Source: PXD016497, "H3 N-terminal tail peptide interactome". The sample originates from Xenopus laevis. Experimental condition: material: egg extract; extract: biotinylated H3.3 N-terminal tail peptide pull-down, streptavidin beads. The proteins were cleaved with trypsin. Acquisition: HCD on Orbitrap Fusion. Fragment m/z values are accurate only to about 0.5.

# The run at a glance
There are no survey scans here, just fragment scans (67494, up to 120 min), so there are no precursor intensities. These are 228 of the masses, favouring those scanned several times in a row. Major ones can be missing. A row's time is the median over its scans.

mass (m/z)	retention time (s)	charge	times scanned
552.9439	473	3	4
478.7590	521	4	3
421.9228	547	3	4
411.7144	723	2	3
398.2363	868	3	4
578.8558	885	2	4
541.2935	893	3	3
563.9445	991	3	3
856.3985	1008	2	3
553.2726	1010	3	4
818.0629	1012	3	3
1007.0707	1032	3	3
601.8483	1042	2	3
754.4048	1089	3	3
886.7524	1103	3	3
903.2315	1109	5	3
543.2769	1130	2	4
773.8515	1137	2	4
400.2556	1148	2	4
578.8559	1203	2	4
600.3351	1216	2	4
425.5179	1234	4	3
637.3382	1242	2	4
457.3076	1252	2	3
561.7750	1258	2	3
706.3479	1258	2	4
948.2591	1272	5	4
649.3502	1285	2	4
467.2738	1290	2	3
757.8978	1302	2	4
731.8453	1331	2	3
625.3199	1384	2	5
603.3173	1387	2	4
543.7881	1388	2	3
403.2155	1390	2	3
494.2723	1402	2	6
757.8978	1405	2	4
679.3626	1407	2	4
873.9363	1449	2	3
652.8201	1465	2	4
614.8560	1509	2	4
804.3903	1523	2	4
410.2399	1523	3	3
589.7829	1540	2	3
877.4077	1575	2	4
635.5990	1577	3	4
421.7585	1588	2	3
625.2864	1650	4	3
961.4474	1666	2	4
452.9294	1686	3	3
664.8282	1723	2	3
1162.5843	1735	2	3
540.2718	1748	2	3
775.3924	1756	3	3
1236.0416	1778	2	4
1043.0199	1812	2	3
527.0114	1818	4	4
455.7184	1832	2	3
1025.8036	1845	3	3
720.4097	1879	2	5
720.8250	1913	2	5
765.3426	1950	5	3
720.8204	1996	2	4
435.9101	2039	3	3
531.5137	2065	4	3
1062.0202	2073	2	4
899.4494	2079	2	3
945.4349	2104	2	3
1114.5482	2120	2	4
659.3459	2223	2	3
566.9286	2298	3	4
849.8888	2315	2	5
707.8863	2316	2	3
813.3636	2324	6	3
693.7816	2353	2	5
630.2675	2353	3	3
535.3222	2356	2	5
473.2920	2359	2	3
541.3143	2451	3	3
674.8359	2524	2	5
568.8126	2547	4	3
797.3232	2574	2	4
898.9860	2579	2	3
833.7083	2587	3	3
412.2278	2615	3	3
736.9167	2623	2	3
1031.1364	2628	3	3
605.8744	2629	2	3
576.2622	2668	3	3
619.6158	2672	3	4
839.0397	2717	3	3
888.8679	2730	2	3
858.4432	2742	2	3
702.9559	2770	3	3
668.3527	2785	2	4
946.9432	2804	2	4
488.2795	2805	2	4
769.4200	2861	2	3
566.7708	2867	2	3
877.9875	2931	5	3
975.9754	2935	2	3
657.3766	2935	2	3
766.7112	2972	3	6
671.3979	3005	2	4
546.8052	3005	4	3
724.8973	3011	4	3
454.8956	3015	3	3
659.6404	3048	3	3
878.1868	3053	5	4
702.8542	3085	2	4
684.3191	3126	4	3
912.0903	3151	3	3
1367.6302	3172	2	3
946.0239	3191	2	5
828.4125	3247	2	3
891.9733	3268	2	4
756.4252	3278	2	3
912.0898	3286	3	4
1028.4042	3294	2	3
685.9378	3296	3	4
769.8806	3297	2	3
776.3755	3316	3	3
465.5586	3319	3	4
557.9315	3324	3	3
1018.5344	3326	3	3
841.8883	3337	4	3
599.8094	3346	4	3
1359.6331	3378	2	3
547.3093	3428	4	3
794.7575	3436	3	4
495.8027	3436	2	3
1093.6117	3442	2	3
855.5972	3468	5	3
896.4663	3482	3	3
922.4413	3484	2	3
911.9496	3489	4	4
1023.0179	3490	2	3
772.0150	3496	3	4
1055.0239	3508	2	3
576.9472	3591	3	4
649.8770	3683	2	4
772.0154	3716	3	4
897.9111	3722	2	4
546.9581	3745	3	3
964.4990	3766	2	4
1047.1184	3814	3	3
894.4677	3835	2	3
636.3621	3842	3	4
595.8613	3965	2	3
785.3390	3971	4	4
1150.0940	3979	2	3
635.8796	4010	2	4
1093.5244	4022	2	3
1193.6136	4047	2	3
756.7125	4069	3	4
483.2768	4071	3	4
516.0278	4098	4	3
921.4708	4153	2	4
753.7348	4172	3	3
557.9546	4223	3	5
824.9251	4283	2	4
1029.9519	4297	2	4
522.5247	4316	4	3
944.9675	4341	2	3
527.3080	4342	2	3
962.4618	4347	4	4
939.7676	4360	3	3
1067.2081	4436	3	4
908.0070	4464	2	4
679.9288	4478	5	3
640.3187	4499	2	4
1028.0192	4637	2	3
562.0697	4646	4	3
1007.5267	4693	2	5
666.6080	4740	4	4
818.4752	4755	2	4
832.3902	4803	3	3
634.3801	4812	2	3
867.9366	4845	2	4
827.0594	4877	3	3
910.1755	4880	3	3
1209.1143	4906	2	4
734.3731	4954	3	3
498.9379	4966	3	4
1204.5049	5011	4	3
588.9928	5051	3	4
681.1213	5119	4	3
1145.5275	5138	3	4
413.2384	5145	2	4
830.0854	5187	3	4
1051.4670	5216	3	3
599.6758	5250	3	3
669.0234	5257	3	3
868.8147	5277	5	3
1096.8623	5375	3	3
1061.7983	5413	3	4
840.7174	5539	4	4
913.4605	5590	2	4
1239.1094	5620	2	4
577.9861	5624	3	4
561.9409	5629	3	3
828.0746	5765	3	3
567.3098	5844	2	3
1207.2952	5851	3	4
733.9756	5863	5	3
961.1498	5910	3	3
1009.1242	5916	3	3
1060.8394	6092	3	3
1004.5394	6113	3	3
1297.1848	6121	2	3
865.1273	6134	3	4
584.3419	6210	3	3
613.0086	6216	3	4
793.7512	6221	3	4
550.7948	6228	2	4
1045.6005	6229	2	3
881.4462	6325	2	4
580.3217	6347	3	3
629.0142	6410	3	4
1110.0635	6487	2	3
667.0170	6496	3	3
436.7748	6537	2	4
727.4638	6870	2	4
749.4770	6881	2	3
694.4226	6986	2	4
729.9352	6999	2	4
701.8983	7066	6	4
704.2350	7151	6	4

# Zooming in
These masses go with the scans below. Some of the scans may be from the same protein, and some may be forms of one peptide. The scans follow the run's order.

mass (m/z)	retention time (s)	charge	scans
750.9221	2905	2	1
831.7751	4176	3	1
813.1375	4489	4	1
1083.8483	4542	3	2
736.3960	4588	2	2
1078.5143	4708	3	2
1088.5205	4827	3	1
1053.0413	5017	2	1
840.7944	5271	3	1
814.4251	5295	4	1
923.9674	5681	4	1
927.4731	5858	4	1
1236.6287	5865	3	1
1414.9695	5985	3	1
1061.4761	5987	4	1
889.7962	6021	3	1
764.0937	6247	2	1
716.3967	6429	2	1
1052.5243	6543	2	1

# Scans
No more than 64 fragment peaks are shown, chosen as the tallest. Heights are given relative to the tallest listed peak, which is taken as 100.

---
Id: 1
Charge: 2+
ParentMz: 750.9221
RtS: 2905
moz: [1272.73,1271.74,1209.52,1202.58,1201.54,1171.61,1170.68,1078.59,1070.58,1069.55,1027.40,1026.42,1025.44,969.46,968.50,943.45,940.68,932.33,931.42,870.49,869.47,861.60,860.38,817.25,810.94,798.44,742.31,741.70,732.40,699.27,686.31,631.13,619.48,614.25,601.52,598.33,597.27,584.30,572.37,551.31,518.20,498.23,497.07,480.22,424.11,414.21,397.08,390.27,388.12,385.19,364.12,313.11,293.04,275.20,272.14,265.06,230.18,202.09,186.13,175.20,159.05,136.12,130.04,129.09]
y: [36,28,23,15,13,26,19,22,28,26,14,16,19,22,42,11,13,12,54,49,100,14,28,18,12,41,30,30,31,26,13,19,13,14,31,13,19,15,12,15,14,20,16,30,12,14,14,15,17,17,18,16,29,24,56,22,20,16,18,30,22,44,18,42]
Peak assignments: 175.20 y1+ | 272.14 y2+ | 385.19 y3+ | 598.33 y5+ | 699.27 y6+ | 798.44 y7+ | 869.47 y8+ | 968.50 y9+ | 1069.55 y10+ | 1170.68 y11+ | 1271.74 y12+ | 230.18 b2+ | 313.11 b3-H2O+ | 414.21 b4-H2O+ | 614.25 b6-H2O+ | 686.31 b7-NH3+ | 202.09 a2+ | 741.70 precursor-H2O++ | 870.49 y8+ isotope | 969.46 y9+ isotope
Peptide: QTTTTVAVTNVIPR, near certain, 99%
From: LOC100137672 protein (LOC100137672, A9UM14)

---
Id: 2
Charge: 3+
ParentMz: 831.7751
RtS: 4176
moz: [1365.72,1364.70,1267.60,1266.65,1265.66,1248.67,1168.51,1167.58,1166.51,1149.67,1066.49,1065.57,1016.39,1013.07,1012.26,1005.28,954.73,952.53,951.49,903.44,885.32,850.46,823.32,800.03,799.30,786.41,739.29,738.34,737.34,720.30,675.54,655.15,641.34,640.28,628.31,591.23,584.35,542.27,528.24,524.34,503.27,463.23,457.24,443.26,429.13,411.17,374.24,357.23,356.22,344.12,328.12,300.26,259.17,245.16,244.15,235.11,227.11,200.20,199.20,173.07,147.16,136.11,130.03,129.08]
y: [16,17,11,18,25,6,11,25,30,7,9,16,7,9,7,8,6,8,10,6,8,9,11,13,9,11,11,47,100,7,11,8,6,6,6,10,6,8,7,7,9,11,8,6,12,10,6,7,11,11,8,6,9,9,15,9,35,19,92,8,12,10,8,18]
Peak assignments: 147.16 y1+ | 374.24 y3+ | 503.27 y4+ | 640.28 y5+ | 737.34 y6+ | 850.46 y7+ | 951.49 y8+ | 1065.57 y9+ | 1166.51 y10+ | 1265.66 y11+ | 1364.70 y12+ | 1005.28 y18++ | 227.11 b2+ | 356.22 b3+ | 786.41 b7+ | 129.08 y1-H2O+ | 720.30 y6-NH3+ | 1149.67 y10-NH3+ | 1248.67 y11-NH3+ | 199.20 a2+ | 328.12 a3+ | 457.24 a4+ | 738.34 y6+ isotope | 1066.49 y9+ isotope | 1167.58 y10+ isotope | 1266.65 y11+ isotope | 1365.72 y12+ isotope
Peptide: LIEESTIDEVVVTNTIPHEVQK, near certain, 99%
From: Phosphoribosyl pyrophosphate synthase-associated protein 2 (XELAEV_18045507mg, A0A974C0Q0)

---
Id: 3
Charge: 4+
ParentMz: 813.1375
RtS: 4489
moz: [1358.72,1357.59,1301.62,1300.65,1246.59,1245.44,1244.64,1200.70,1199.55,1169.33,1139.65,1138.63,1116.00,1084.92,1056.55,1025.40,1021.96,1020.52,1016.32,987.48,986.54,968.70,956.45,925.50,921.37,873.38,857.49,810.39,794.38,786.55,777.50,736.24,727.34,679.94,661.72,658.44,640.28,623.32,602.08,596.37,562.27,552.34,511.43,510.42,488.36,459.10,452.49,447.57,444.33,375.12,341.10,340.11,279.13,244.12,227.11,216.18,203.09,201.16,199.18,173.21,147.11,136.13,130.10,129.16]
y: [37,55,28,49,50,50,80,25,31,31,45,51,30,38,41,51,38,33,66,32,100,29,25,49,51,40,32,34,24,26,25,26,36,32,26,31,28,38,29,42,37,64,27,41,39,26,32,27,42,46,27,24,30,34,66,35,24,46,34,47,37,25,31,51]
Peak assignments: 147.11 y1+ | 596.37 y5+ | 810.39 y7+ | 925.50 y8+ | 1056.55 y9+ | 1244.64 y11+ | 1357.59 y12+ | 786.55 y14++ | 1116.00 y21++ | 279.13 b2+ | 736.24 b6+ | 921.37 b8+ | 1020.52 b9+ | 661.72 b12++ | 129.16 y1-H2O+ | 777.50 y22+++ or y14-H2O++ | 956.45 y18-NH3++ or y18-H2O++ | 1245.44 y11+ isotope | 1358.72 y12+ isotope
Peptide: MM(+15.99)VDKDGQVTVTNDGATILGMMDVDHQIAK, likely, 75%; M(+15.99)MVDKDGQVTVTNDGATILGMMDVDHQIAK, long shot, 15%
The site of the modification is ambiguous.
From: a variant or close relative of T-complex protein 1 subunit epsilon (XELAEV_18000429mg, A0A974GZ61)

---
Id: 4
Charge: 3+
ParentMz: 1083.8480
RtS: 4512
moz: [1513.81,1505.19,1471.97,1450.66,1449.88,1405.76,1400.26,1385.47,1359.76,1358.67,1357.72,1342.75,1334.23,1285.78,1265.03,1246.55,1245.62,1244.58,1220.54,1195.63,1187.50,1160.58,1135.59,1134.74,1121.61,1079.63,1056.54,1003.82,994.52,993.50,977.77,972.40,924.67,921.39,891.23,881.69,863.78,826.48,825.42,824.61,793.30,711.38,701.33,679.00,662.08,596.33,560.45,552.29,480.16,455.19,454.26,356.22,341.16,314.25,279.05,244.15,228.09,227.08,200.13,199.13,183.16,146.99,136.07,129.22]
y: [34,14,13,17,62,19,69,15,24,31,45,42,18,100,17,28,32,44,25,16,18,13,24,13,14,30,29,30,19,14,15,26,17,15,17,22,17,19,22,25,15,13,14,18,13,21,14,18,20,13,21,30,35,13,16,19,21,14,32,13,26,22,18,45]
Peak assignments: 146.99 y1+ | 596.33 y5+ | 711.38 y6+ | 356.22 y6++ | 1056.54 y9+ | 1187.50 y10+ | 1244.58 y11+ | 1357.72 y12+ | 279.05 b2+ | 793.30 b7+ | 921.39 b8+ | 1121.61 b10+ | 1003.82 b19++ | 129.22 y1-H2O+ | 200.13 y2-H2O+ | 314.25 y3-NH3+ | 994.52 b19-H2O++ | 1220.54 b11+ or b23++ | 1245.62 y11+ isotope | 1358.67 y12+ isotope
Peptide: MM(+15.99)VDKDGQVTVTNDGATILGMMDVDHQIAK, toss-up, 60%; M(+15.99)MVDKDGQVTVTNDGATILGMMDVDHQIAK, long shot, 25%
The site of the modification is ambiguous.
From: a variant or close relative of T-complex protein 1 subunit epsilon (XELAEV_18000429mg, A0A974GZ61)

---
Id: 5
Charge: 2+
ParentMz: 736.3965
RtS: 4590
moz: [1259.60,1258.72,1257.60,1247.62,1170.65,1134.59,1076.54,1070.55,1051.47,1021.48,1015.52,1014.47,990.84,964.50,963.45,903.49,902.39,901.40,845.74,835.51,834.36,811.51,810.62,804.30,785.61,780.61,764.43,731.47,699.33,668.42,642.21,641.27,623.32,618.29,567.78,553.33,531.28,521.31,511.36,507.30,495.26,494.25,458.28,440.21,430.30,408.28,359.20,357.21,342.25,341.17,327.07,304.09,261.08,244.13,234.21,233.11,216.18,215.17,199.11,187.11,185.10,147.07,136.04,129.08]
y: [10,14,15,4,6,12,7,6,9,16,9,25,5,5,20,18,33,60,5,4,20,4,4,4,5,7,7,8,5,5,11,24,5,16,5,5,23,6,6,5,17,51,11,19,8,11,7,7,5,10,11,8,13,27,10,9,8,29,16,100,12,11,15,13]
Peak assignments: 147.07 y1+ | 234.21 y2+ | 494.25 y4+ | 641.27 y5+ | 804.30 y6+ | 901.40 y7+ | 1014.47 y8+ | 1170.65 y10+ | 1257.60 y11+ | 215.17 b2+ | 359.20 b4+ | 458.28 b5+ | 668.42 b7+ | 129.08 y1-H2O+ | 623.32 y5-H2O+ | 341.17 b4-H2O+ | 440.21 b5-H2O+ | 553.33 b6-H2O+ | 187.11 a2+ | 430.30 a5+ | 136.04 imm. Y | 495.26 y4+ isotope | 642.21 y5+ isotope | 902.39 y7+ isotope | 1015.52 y8+ isotope | 1258.72 y11+ isotope
Peptide: TISGVIPYFPYSK, near certain, 99%
From: Phosphoribosyl pyrophosphate synthase-associated protein 2 (XELAEV_18045507mg, A0A974C0Q0)

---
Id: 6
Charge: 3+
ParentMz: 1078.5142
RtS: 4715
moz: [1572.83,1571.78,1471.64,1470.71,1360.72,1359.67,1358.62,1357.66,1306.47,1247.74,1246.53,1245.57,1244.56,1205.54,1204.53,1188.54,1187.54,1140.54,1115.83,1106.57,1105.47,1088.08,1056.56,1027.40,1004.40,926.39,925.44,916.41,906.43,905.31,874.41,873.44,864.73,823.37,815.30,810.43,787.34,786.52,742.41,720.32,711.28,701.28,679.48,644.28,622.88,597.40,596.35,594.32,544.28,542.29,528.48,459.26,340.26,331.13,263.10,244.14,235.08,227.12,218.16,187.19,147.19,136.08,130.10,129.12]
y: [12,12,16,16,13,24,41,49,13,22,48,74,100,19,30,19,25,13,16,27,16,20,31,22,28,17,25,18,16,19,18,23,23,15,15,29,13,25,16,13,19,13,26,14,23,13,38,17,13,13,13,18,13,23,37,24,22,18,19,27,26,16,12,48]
Peak assignments: 147.19 y1+ | 218.16 y2+ | 331.13 y3+ | 459.26 y4+ | 596.35 y5+ | 711.28 y6+ | 810.43 y7+ | 925.44 y8+ | 1056.56 y9+ | 1187.54 y10+ | 1244.56 y11+ | 622.88 y11++ | 1357.66 y12+ | 679.48 y12++ | 1470.71 y13+ | 1571.78 y14+ | 786.52 y14++ | 1115.83 y21++ | 263.10 b2+ | 720.32 b6+ | 905.31 b8+ | 1004.40 b9+ | 1105.47 b10+ | 1204.53 b11+ | 129.12 y1-H2O+ | 1106.57 y21-H2O++ | 873.44 b17-H2O++ | 235.08 a2+ | 823.37 b16-NH3++ or b16-H2O++ | 597.40 y5+ isotope | 926.39 y8+ isotope | 1188.54 y10+ isotope | 1205.54 b11+ isotope | 1245.57 y11+ isotope | 1358.62 y12+ isotope | 1471.64 y13+ isotope | 1572.83 y14+ isotope
Peptide: MMVDKDGQVTVTNDGATILGMMDVDHQIAK, near certain, 99%
From: a variant or close relative of T-complex protein 1 subunit epsilon (XELAEV_18000429mg, A0A974GZ61)

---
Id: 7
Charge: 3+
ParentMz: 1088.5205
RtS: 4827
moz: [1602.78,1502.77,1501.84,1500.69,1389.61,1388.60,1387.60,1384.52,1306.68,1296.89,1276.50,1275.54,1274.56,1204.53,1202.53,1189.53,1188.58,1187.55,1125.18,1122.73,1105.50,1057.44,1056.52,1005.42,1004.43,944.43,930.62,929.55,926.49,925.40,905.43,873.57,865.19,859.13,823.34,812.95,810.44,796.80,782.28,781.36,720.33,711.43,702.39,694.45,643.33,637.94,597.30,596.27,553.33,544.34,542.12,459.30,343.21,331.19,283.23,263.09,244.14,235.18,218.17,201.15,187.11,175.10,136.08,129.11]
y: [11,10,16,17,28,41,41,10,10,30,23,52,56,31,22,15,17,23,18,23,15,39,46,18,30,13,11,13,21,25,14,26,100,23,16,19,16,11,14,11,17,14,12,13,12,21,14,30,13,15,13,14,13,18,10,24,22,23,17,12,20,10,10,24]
Peak assignments: 218.17 y2+ | 331.19 y3+ | 459.30 y4+ | 596.27 y5+ | 711.43 y6+ | 810.44 y7+ | 925.40 y8+ | 1056.52 y9+ | 1187.55 y10+ | 1274.56 y11+ | 637.94 y11++ | 1387.60 y12+ | 1500.69 y13+ | 865.19 y16++ | 263.09 b2+ | 905.43 b8+ | 1004.43 b9+ | 1105.50 b10+ | 553.33 b10++ | 1204.53 b11+ | 796.80 b15++ | 129.11 y1-H2O+ | 201.15 y2-NH3+ | 873.57 b17-H2O++ | 720.33 b6+ or y20+++ | 597.30 y5+ isotope | 1005.42 b9+ isotope | 1057.44 y9+ isotope | 1188.58 y10+ isotope | 1275.54 y11+ isotope | 1388.60 y12+ isotope | 1501.84 y13+ isotope
Peptide: MMVDKDGQVTVTNDGATILSMMDVDHQIAK, near certain, 99%
From: T-complex protein 1 subunit epsilon (XELAEV_18000429mg, A0A974GZ61)

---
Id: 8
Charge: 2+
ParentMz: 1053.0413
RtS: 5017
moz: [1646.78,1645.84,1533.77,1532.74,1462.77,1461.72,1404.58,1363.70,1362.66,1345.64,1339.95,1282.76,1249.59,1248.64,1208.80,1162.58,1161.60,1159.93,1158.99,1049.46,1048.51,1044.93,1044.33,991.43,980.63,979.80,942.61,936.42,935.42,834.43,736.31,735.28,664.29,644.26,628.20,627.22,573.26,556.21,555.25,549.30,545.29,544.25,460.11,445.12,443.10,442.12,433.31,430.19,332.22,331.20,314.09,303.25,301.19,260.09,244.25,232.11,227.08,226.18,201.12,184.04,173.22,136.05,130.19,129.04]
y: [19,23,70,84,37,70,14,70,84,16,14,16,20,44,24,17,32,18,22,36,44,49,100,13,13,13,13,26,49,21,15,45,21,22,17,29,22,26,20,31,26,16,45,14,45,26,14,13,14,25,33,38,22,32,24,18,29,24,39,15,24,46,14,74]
Peak assignments: 303.25 y2+ | 549.30 y4+ | 664.29 y5+ | 735.28 y6+ | 834.43 y7+ | 935.42 y8+ | 1048.51 y9+ | 1161.60 y10+ | 1248.64 y11+ | 1362.66 y12+ | 1461.72 y13+ | 1532.74 y14+ | 1645.84 y15+ | 260.09 b2+ | 331.20 b3+ | 460.11 b4+ | 573.26 b5+ | 644.26 b6+ | 129.04 y1-H2O+ | 1345.64 y12-NH3+ | 314.09 b3-NH3+ | 442.12 b4-H2O+ | 443.10 b4-NH3+ | 555.25 b5-H2O+ | 556.21 b5-NH3+ | 627.22 b6-NH3+ | 232.11 a2+ | 545.29 a5+ | 1044.33 precursor-H2O++ | 736.31 y6+ isotope | 936.42 y8+ isotope | 1049.46 y9+ isotope | 1162.58 y10+ isotope | 1249.59 y11+ isotope | 1363.70 y12+ isotope | 1462.77 y13+ isotope | 1533.77 y14+ isotope | 1646.78 y15+ isotope
Peptide: QMAEIAVNSILTVADMDRK, near certain, 99%
From: T-complex protein 1 subunit epsilon (XELAEV_18000429mg, A0A974GZ61)

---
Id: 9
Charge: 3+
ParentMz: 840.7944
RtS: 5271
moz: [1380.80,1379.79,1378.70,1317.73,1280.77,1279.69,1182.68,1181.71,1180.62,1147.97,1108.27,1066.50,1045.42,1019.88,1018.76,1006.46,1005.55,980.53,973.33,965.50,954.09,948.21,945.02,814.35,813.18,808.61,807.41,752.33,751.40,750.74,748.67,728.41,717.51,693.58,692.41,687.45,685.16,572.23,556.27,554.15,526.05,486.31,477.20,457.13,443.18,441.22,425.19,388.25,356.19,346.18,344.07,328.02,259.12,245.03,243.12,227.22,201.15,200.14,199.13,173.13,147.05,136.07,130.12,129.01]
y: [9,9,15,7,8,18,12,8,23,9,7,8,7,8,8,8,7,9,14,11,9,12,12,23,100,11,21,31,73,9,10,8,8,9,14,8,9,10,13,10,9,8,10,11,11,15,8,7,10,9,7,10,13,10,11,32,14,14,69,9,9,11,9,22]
Peak assignments: 147.05 y1+ | 388.25 y3+ | 259.12 y4++ | 751.40 y6+ | 965.50 y8+ | 1180.62 y10+ | 1279.69 y11+ | 1378.70 y12+ | 227.22 b2+ | 356.19 b3+ | 572.23 b5+ | 1066.50 b19++ | 199.13 a2+ | 752.33 y6+ isotope | 1181.71 y10+ isotope | 1280.77 y11+ isotope | 1379.79 y12+ isotope
Peptide: LIEESIIDEVVVTNTIPHEIQK isolated at M+1, near certain, 98%
From: a variant or close relative of Phosphoribosyl pyrophosphate synthase-associated protein 2 (XELAEV_18045507mg, A0A974C0Q0)

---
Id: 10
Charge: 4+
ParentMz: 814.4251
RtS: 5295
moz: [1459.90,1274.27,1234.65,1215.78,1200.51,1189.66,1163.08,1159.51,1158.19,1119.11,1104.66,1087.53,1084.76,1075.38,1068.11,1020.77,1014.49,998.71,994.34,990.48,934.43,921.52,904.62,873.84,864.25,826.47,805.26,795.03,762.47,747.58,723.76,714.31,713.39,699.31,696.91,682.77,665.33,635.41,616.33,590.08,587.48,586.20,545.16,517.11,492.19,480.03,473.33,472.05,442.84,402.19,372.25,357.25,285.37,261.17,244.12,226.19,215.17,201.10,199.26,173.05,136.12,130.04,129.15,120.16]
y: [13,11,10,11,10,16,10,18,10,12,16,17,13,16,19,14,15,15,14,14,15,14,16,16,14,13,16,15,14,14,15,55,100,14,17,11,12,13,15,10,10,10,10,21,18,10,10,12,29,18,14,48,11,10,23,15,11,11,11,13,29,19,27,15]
Peak assignments: 402.19 y3+ | 517.11 y4+ | 616.33 y5+ | 713.39 y6+ | 357.25 y6++ | 826.47 y7+ | 1234.65 y10+ | 129.15 b2+ | 1200.51 b11+ | 1158.19 b20++ | 1084.76 y18++ or b19++ | 1087.53 y9+ or b10+ | 120.16 imm. F | 714.31 y6+ isotope
Peptide: AGLTHFITMDLHQKEIQGFFNIPVDNLR, very likely, 90%
From: Phosphoribosyl pyrophosphate synthase-associated protein 2 (XELAEV_18045507mg, A0A974C0Q0)

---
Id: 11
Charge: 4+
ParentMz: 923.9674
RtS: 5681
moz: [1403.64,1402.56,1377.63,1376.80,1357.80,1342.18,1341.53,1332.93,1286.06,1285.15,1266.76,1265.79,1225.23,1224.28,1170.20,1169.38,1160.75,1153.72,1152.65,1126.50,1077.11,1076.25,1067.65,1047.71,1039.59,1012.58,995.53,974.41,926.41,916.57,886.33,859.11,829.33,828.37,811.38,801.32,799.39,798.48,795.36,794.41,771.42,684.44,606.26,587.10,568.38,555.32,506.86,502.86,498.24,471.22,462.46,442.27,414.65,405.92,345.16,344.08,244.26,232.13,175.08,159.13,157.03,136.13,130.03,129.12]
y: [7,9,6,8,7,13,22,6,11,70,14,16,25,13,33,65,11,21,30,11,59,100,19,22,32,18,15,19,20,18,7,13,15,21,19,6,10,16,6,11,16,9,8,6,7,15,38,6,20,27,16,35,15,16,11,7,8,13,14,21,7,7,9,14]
Peak assignments: 175.08 y1+ | 345.16 y3+ | 442.27 y4+ | 555.32 y5+ | 684.44 y6+ | 798.48 y7+ | 926.41 y8+ | 1039.59 y9+ | 1152.65 y10+ | 1265.79 y11+ | 794.41 y14++ | 859.11 y15++ | 916.57 y16++ | 974.41 y17++ | 1047.71 y18++ | 1076.25 y19++ | 1169.38 y20++ | 1341.53 y23++ | 1376.80 y24++ | 828.37 b8+ | 414.65 b8++ | 471.22 b9++ | 1012.58 b10+ | 506.86 b10++ | 157.03 y1-H2O+ | 1224.28 y21-H2O++ | 568.38 b5-H2O+ | 811.38 b8-NH3+ | 995.53 b10-NH3+ | 159.13 imm. W | 799.39 y7+ isotope | 1153.72 y10+ isotope | 1266.76 y11+ isotope
Peptide: QIKDTGANLAICQWGFDDEANHLLLQNELPAVR, near certain, 99%
From: a variant or close relative of T-complex protein 1 subunit epsilon (XELAEV_18000429mg, A0A974GZ61)

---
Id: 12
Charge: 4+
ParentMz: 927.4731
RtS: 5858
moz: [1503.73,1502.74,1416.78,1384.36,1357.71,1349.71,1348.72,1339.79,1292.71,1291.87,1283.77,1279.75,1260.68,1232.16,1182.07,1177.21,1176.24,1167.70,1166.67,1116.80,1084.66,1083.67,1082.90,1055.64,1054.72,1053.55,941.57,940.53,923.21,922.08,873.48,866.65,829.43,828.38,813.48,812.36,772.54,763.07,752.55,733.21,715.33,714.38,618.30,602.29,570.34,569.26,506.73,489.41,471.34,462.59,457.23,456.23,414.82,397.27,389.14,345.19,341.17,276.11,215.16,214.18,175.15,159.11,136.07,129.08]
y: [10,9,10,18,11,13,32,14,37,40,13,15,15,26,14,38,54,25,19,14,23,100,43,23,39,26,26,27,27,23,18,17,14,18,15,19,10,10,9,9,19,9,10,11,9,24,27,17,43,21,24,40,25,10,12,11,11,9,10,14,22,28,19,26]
Peak assignments: 175.15 y1+ | 456.23 y4+ | 569.26 y5+ | 812.36 y7+ | 940.53 y8+ | 1166.67 y10+ | 1279.75 y11+ | 1416.78 y12+ | 1054.72 y18++ | 1082.90 y19++ | 1176.24 y20++ | 1291.87 y22++ | 714.38 b7+ | 828.38 b8+ | 414.82 b8++ | 471.34 b9++ | 506.73 b10++ | 1384.36 b25++ | 341.17 y3-H2O+ | 214.18 a2+ | 1053.55 y9+ or b19++ | 159.11 imm. W | 570.34 y5+ isotope
Peptide: QIKDTGANLAICQWGFDDEANHLLLQNELPAIR, near certain, 99%
From: T-complex protein 1 subunit epsilon (XELAEV_18000429mg, A0A974GZ61)

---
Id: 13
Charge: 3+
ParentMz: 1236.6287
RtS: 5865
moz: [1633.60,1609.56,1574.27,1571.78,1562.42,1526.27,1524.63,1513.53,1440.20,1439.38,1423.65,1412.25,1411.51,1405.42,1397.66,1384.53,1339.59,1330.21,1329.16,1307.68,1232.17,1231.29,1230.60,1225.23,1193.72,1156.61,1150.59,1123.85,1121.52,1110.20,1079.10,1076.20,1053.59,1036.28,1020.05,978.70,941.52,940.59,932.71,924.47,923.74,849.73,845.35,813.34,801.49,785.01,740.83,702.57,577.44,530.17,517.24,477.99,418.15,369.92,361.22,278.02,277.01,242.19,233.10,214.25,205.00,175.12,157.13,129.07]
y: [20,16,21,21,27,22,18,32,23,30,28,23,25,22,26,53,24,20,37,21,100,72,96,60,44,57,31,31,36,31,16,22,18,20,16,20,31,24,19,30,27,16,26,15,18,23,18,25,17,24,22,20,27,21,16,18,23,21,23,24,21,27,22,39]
Peak assignments: 175.12 y1+ | 940.59 y8+ | 801.49 y14++ | 923.74 y16++ | 1193.72 y32+++ | 242.19 b2+ | 941.52 b9+ | 1384.53 b25++ | 157.13 y1-H2O+ | 924.47 b9-NH3+ | 1439.38 b26-H2O++ | 214.25 a2+ | 1571.78 a15+ | 1053.59 y9+ or b19++ | 1230.60 precursor-H2O+++
Peptide: QIKDTGANLAICQWGFDDEANHLLLQNELPAIR isolated at M+1, likely, 80%
From: T-complex protein 1 subunit epsilon (XELAEV_18000429mg, A0A974GZ61), if the peptide is right

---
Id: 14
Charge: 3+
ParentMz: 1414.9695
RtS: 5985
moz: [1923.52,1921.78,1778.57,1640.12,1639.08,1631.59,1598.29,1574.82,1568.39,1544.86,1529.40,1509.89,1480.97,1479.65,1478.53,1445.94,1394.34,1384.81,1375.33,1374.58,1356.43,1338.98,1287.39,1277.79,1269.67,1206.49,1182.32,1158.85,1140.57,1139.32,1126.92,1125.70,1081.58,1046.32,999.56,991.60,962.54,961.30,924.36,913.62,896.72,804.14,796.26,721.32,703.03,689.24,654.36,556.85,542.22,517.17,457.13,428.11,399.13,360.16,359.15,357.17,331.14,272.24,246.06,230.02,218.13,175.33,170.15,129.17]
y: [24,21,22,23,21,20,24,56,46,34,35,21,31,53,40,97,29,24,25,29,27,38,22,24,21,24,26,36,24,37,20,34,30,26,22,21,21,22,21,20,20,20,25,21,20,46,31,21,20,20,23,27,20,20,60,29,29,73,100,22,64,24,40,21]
Peak assignments: 175.33 y1+ | 272.24 y2+ | 1139.32 y9+ | 1478.53 y12+ | 1921.78 y16+ | 961.30 y16++ | 1125.70 y19++ | 1182.32 y20++ | 1338.98 y23++ | 246.06 b2+ | 359.15 b3+ | 689.24 b6+ | 218.13 a2+ | 331.14 a3+ | 360.16 b3+ isotope
Peptide: NMIENSMFEEEPDVVDLAKEPTMNPLESEETEYEPR isolated at M+1, very likely, 90%
From: Leucyl-cystinyl aminopeptidase (lnpep.L, Q5U5D5)

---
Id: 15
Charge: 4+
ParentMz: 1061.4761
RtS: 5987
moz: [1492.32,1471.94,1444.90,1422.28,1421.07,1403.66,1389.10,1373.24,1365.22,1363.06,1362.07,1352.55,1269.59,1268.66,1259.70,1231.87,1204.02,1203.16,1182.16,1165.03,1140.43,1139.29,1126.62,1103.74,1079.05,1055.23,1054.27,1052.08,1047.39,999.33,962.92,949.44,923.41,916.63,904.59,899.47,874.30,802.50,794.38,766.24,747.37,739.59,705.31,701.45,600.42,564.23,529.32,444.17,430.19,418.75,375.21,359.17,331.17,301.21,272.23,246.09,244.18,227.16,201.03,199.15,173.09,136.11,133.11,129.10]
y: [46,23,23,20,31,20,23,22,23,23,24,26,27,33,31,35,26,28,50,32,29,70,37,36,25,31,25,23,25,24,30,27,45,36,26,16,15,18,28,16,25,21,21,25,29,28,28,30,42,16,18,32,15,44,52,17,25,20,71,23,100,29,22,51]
Peak assignments: 272.23 y2+ | 201.03 y3++ | 564.23 y4+ | 794.38 y6+ | 923.41 y7+ | 1139.29 y9+ | 1268.66 y10+ | 1182.16 y20++ | 1444.90 y25++ | 246.09 b2+ | 359.17 b3+ | 949.44 b8-H2O+ | 331.17 a3+ | 136.11 imm. Y | 1140.43 y9+ isotope | 1269.59 y10+ isotope
Peptide: NMIENSMFEEEPDVVDLAKEPTMNPLESEETEYEPR isolated at M+1, very likely, 90%
From: Leucyl-cystinyl aminopeptidase (lnpep.L, Q5U5D5)

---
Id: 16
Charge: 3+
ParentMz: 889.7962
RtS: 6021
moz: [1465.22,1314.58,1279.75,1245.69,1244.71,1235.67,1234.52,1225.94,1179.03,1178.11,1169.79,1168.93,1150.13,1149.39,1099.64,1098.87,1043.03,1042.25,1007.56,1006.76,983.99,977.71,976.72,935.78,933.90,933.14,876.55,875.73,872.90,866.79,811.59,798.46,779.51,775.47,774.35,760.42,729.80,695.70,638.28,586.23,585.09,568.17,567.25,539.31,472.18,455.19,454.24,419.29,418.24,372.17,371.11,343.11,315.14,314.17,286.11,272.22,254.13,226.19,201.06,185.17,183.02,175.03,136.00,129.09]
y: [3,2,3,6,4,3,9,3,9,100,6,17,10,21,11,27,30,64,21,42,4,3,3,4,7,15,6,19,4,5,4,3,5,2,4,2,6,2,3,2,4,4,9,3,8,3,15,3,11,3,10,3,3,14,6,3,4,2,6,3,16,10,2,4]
Peak assignments: 175.03 y1+ | 418.24 y3+ | 774.35 y6+ | 1244.71 y10+ | 875.73 y14++ | 933.14 y15++ | 1006.76 y16++ | 1042.25 y17++ | 1098.87 y18++ | 1149.39 y19++ | 1178.11 y20++ | 1234.52 y21++ | 201.06 b2+ | 314.17 b3+ | 371.11 b4+ | 472.18 b5+ | 183.02 b2-H2O+ | 454.24 b5-H2O+ | 567.25 b6-H2O+ | 638.28 b7-H2O+ | 286.11 a3+ | 136.00 imm. Y | 372.17 b4+ isotope | 419.29 y3+ isotope | 455.19 b5-H2O+ isotope
Peptide: (+42.01)-SALGTLAFDEYGRPFIIIKDQDR, near certain, 99%
From: T-complex protein 1 subunit epsilon (XELAEV_18000429mg, A0A974GZ61)

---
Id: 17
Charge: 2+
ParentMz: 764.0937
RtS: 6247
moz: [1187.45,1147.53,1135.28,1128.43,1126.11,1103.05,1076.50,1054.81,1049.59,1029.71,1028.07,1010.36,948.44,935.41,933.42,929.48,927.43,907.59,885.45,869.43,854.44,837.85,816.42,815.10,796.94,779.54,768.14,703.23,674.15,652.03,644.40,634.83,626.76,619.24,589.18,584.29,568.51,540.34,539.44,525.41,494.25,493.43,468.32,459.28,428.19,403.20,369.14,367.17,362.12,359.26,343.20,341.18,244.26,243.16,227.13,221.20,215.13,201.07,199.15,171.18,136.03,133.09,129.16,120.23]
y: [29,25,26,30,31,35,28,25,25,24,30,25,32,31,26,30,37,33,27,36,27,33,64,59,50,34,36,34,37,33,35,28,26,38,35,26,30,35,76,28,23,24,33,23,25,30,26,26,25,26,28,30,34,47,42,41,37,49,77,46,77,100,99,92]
Peak assignments: -
Peptide: unknown

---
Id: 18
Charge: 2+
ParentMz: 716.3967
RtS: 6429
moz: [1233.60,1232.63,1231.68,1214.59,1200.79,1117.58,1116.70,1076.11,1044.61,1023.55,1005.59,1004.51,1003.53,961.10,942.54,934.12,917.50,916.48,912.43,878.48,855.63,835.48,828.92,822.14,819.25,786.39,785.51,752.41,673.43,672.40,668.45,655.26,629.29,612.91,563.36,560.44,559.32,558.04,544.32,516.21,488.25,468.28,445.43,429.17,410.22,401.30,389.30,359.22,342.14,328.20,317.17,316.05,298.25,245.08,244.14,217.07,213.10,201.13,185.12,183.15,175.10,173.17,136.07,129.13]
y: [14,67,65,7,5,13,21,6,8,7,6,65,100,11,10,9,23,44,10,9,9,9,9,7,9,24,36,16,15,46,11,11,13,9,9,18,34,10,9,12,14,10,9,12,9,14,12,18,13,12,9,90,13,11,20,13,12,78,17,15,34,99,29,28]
Peak assignments: 175.10 y1+ | 359.22 y3+ | 488.25 y4+ | 559.32 y5+ | 672.40 y6+ | 785.51 y7+ | 916.48 y8+ | 1003.53 y9+ | 1116.70 y10+ | 1231.68 y11+ | 201.13 b2+ | 316.05 b3+ | 429.17 b4+ | 516.21 b5+ | 342.14 y3-NH3+ | 1214.59 y11-NH3+ | 183.15 b2-H2O+ | 629.29 b6-H2O+ | 173.17 a2+ | 401.30 a4+ | 673.43 y6+ isotope | 786.39 y7+ isotope | 917.50 y8+ isotope | 1004.51 y9+ isotope | 1117.58 y10+ isotope
Peptide: TVDISMILAEAIR, near certain, 99%
From: Phosphoribosyl pyrophosphate synthase-associated protein 2 (XELAEV_18045507mg, A0A974C0Q0)

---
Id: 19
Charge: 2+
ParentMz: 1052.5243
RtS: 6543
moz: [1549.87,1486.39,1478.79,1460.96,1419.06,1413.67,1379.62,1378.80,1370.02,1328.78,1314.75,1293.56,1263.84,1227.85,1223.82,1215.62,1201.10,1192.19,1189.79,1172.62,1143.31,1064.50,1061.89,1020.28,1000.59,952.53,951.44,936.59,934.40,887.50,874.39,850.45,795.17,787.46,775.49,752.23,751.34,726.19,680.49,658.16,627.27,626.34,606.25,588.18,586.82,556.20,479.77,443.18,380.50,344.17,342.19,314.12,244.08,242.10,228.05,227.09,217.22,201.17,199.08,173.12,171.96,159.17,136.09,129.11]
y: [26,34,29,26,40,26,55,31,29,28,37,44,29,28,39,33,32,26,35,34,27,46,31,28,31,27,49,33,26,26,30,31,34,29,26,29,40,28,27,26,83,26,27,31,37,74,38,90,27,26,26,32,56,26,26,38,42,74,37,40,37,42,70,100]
Peak assignments: 751.34 y6+ | 850.45 y7+ | 951.44 y8+ | 1064.50 y9+ | 1378.80 y12+ | 314.12 b3+ | 443.18 b4+ | 556.20 b5+ | 627.27 b6+ | 726.19 b7+ | 129.11 y1-H2O+ | 934.40 y8-NH3+ | 952.53 y8+ isotope
Peptide: (-17.03)-QMAEIAVNSILTVADM(+15.99)DRK, near certain, 99%
From: T-complex protein 1 subunit epsilon (XELAEV_18000429mg, A0A974GZ61)

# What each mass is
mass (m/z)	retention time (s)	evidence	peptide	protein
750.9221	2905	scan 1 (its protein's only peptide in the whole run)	QTTTTVAVTNVIPR	LOC100137672 protein (A9UM14) (rests on one peptide)
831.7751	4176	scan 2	LIEESTIDEVVVTNTIPHEVQK	Phosphoribosyl pyrophosphate synthase-associated protein 2 (A0A974C0Q0)
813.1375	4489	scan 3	MM(+15.99)VDKDGQVTVTNDGATILGMMDVDHQIAK (site uncertain)	a variant or close relative of T-complex protein 1 subunit epsilon (A0A974GZ61)
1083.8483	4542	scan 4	MM(+15.99)VDKDGQVTVTNDGATILGMMDVDHQIAK (site uncertain)	a variant or close relative of T-complex protein 1 subunit epsilon (A0A974GZ61)
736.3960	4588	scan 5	TISGVIPYFPYSK	Phosphoribosyl pyrophosphate synthase-associated protein 2 (A0A974C0Q0)
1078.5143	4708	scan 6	MMVDKDGQVTVTNDGATILGMMDVDHQIAK	a variant or close relative of T-complex protein 1 subunit epsilon (A0A974GZ61)
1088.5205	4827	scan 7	MMVDKDGQVTVTNDGATILSMMDVDHQIAK	T-complex protein 1 subunit epsilon (A0A974GZ61)
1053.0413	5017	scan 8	QMAEIAVNSILTVADMDRK	T-complex protein 1 subunit epsilon (A0A974GZ61)
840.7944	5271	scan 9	LIEESIIDEVVVTNTIPHEIQK isolated at M+1	a variant or close relative of Phosphoribosyl pyrophosphate synthase-associated protein 2 (A0A974C0Q0)
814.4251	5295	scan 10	AGLTHFITMDLHQKEIQGFFNIPVDNLR	Phosphoribosyl pyrophosphate synthase-associated protein 2 (A0A974C0Q0)
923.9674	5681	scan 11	QIKDTGANLAICQWGFDDEANHLLLQNELPAVR	a variant or close relative of T-complex protein 1 subunit epsilon (A0A974GZ61)
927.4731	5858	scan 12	QIKDTGANLAICQWGFDDEANHLLLQNELPAIR	T-complex protein 1 subunit epsilon (A0A974GZ61)
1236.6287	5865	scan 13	QIKDTGANLAICQWGFDDEANHLLLQNELPAIR isolated at M+1 (uncertain)	T-complex protein 1 subunit epsilon (A0A974GZ61), if the peptide is right
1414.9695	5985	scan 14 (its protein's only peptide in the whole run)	NMIENSMFEEEPDVVDLAKEPTMNPLESEETEYEPR isolated at M+1	lnpep.L (rests on one peptide)
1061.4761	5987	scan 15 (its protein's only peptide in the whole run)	NMIENSMFEEEPDVVDLAKEPTMNPLESEETEYEPR isolated at M+1	lnpep.L (rests on one peptide)
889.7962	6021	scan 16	(+42.01)-SALGTLAFDEYGRPFIIIKDQDR	T-complex protein 1 subunit epsilon (A0A974GZ61)
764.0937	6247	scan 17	unknown	-
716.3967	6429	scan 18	TVDISMILAEAIR	Phosphoribosyl pyrophosphate synthase-associated protein 2 (A0A974C0Q0)
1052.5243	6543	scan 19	(-17.03)-QMAEIAVNSILTVADM(+15.99)DRK	T-complex protein 1 subunit epsilon (A0A974GZ61)

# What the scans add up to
- Scans 2, 5, 9, 10 and 18: 5 peptides of Phosphoribosyl pyrophosphate synthase-associated protein 2 (XELAEV_18045507mg, A0A974C0Q0) or of its close relatives.
- Scans 3, 4, 6, 7, 8, 11, 12, 16 and 19: 6 peptides of T-complex protein 1 subunit epsilon (XELAEV_18000429mg, A0A974GZ61) or of its close relatives. Scan 13 may belong here too.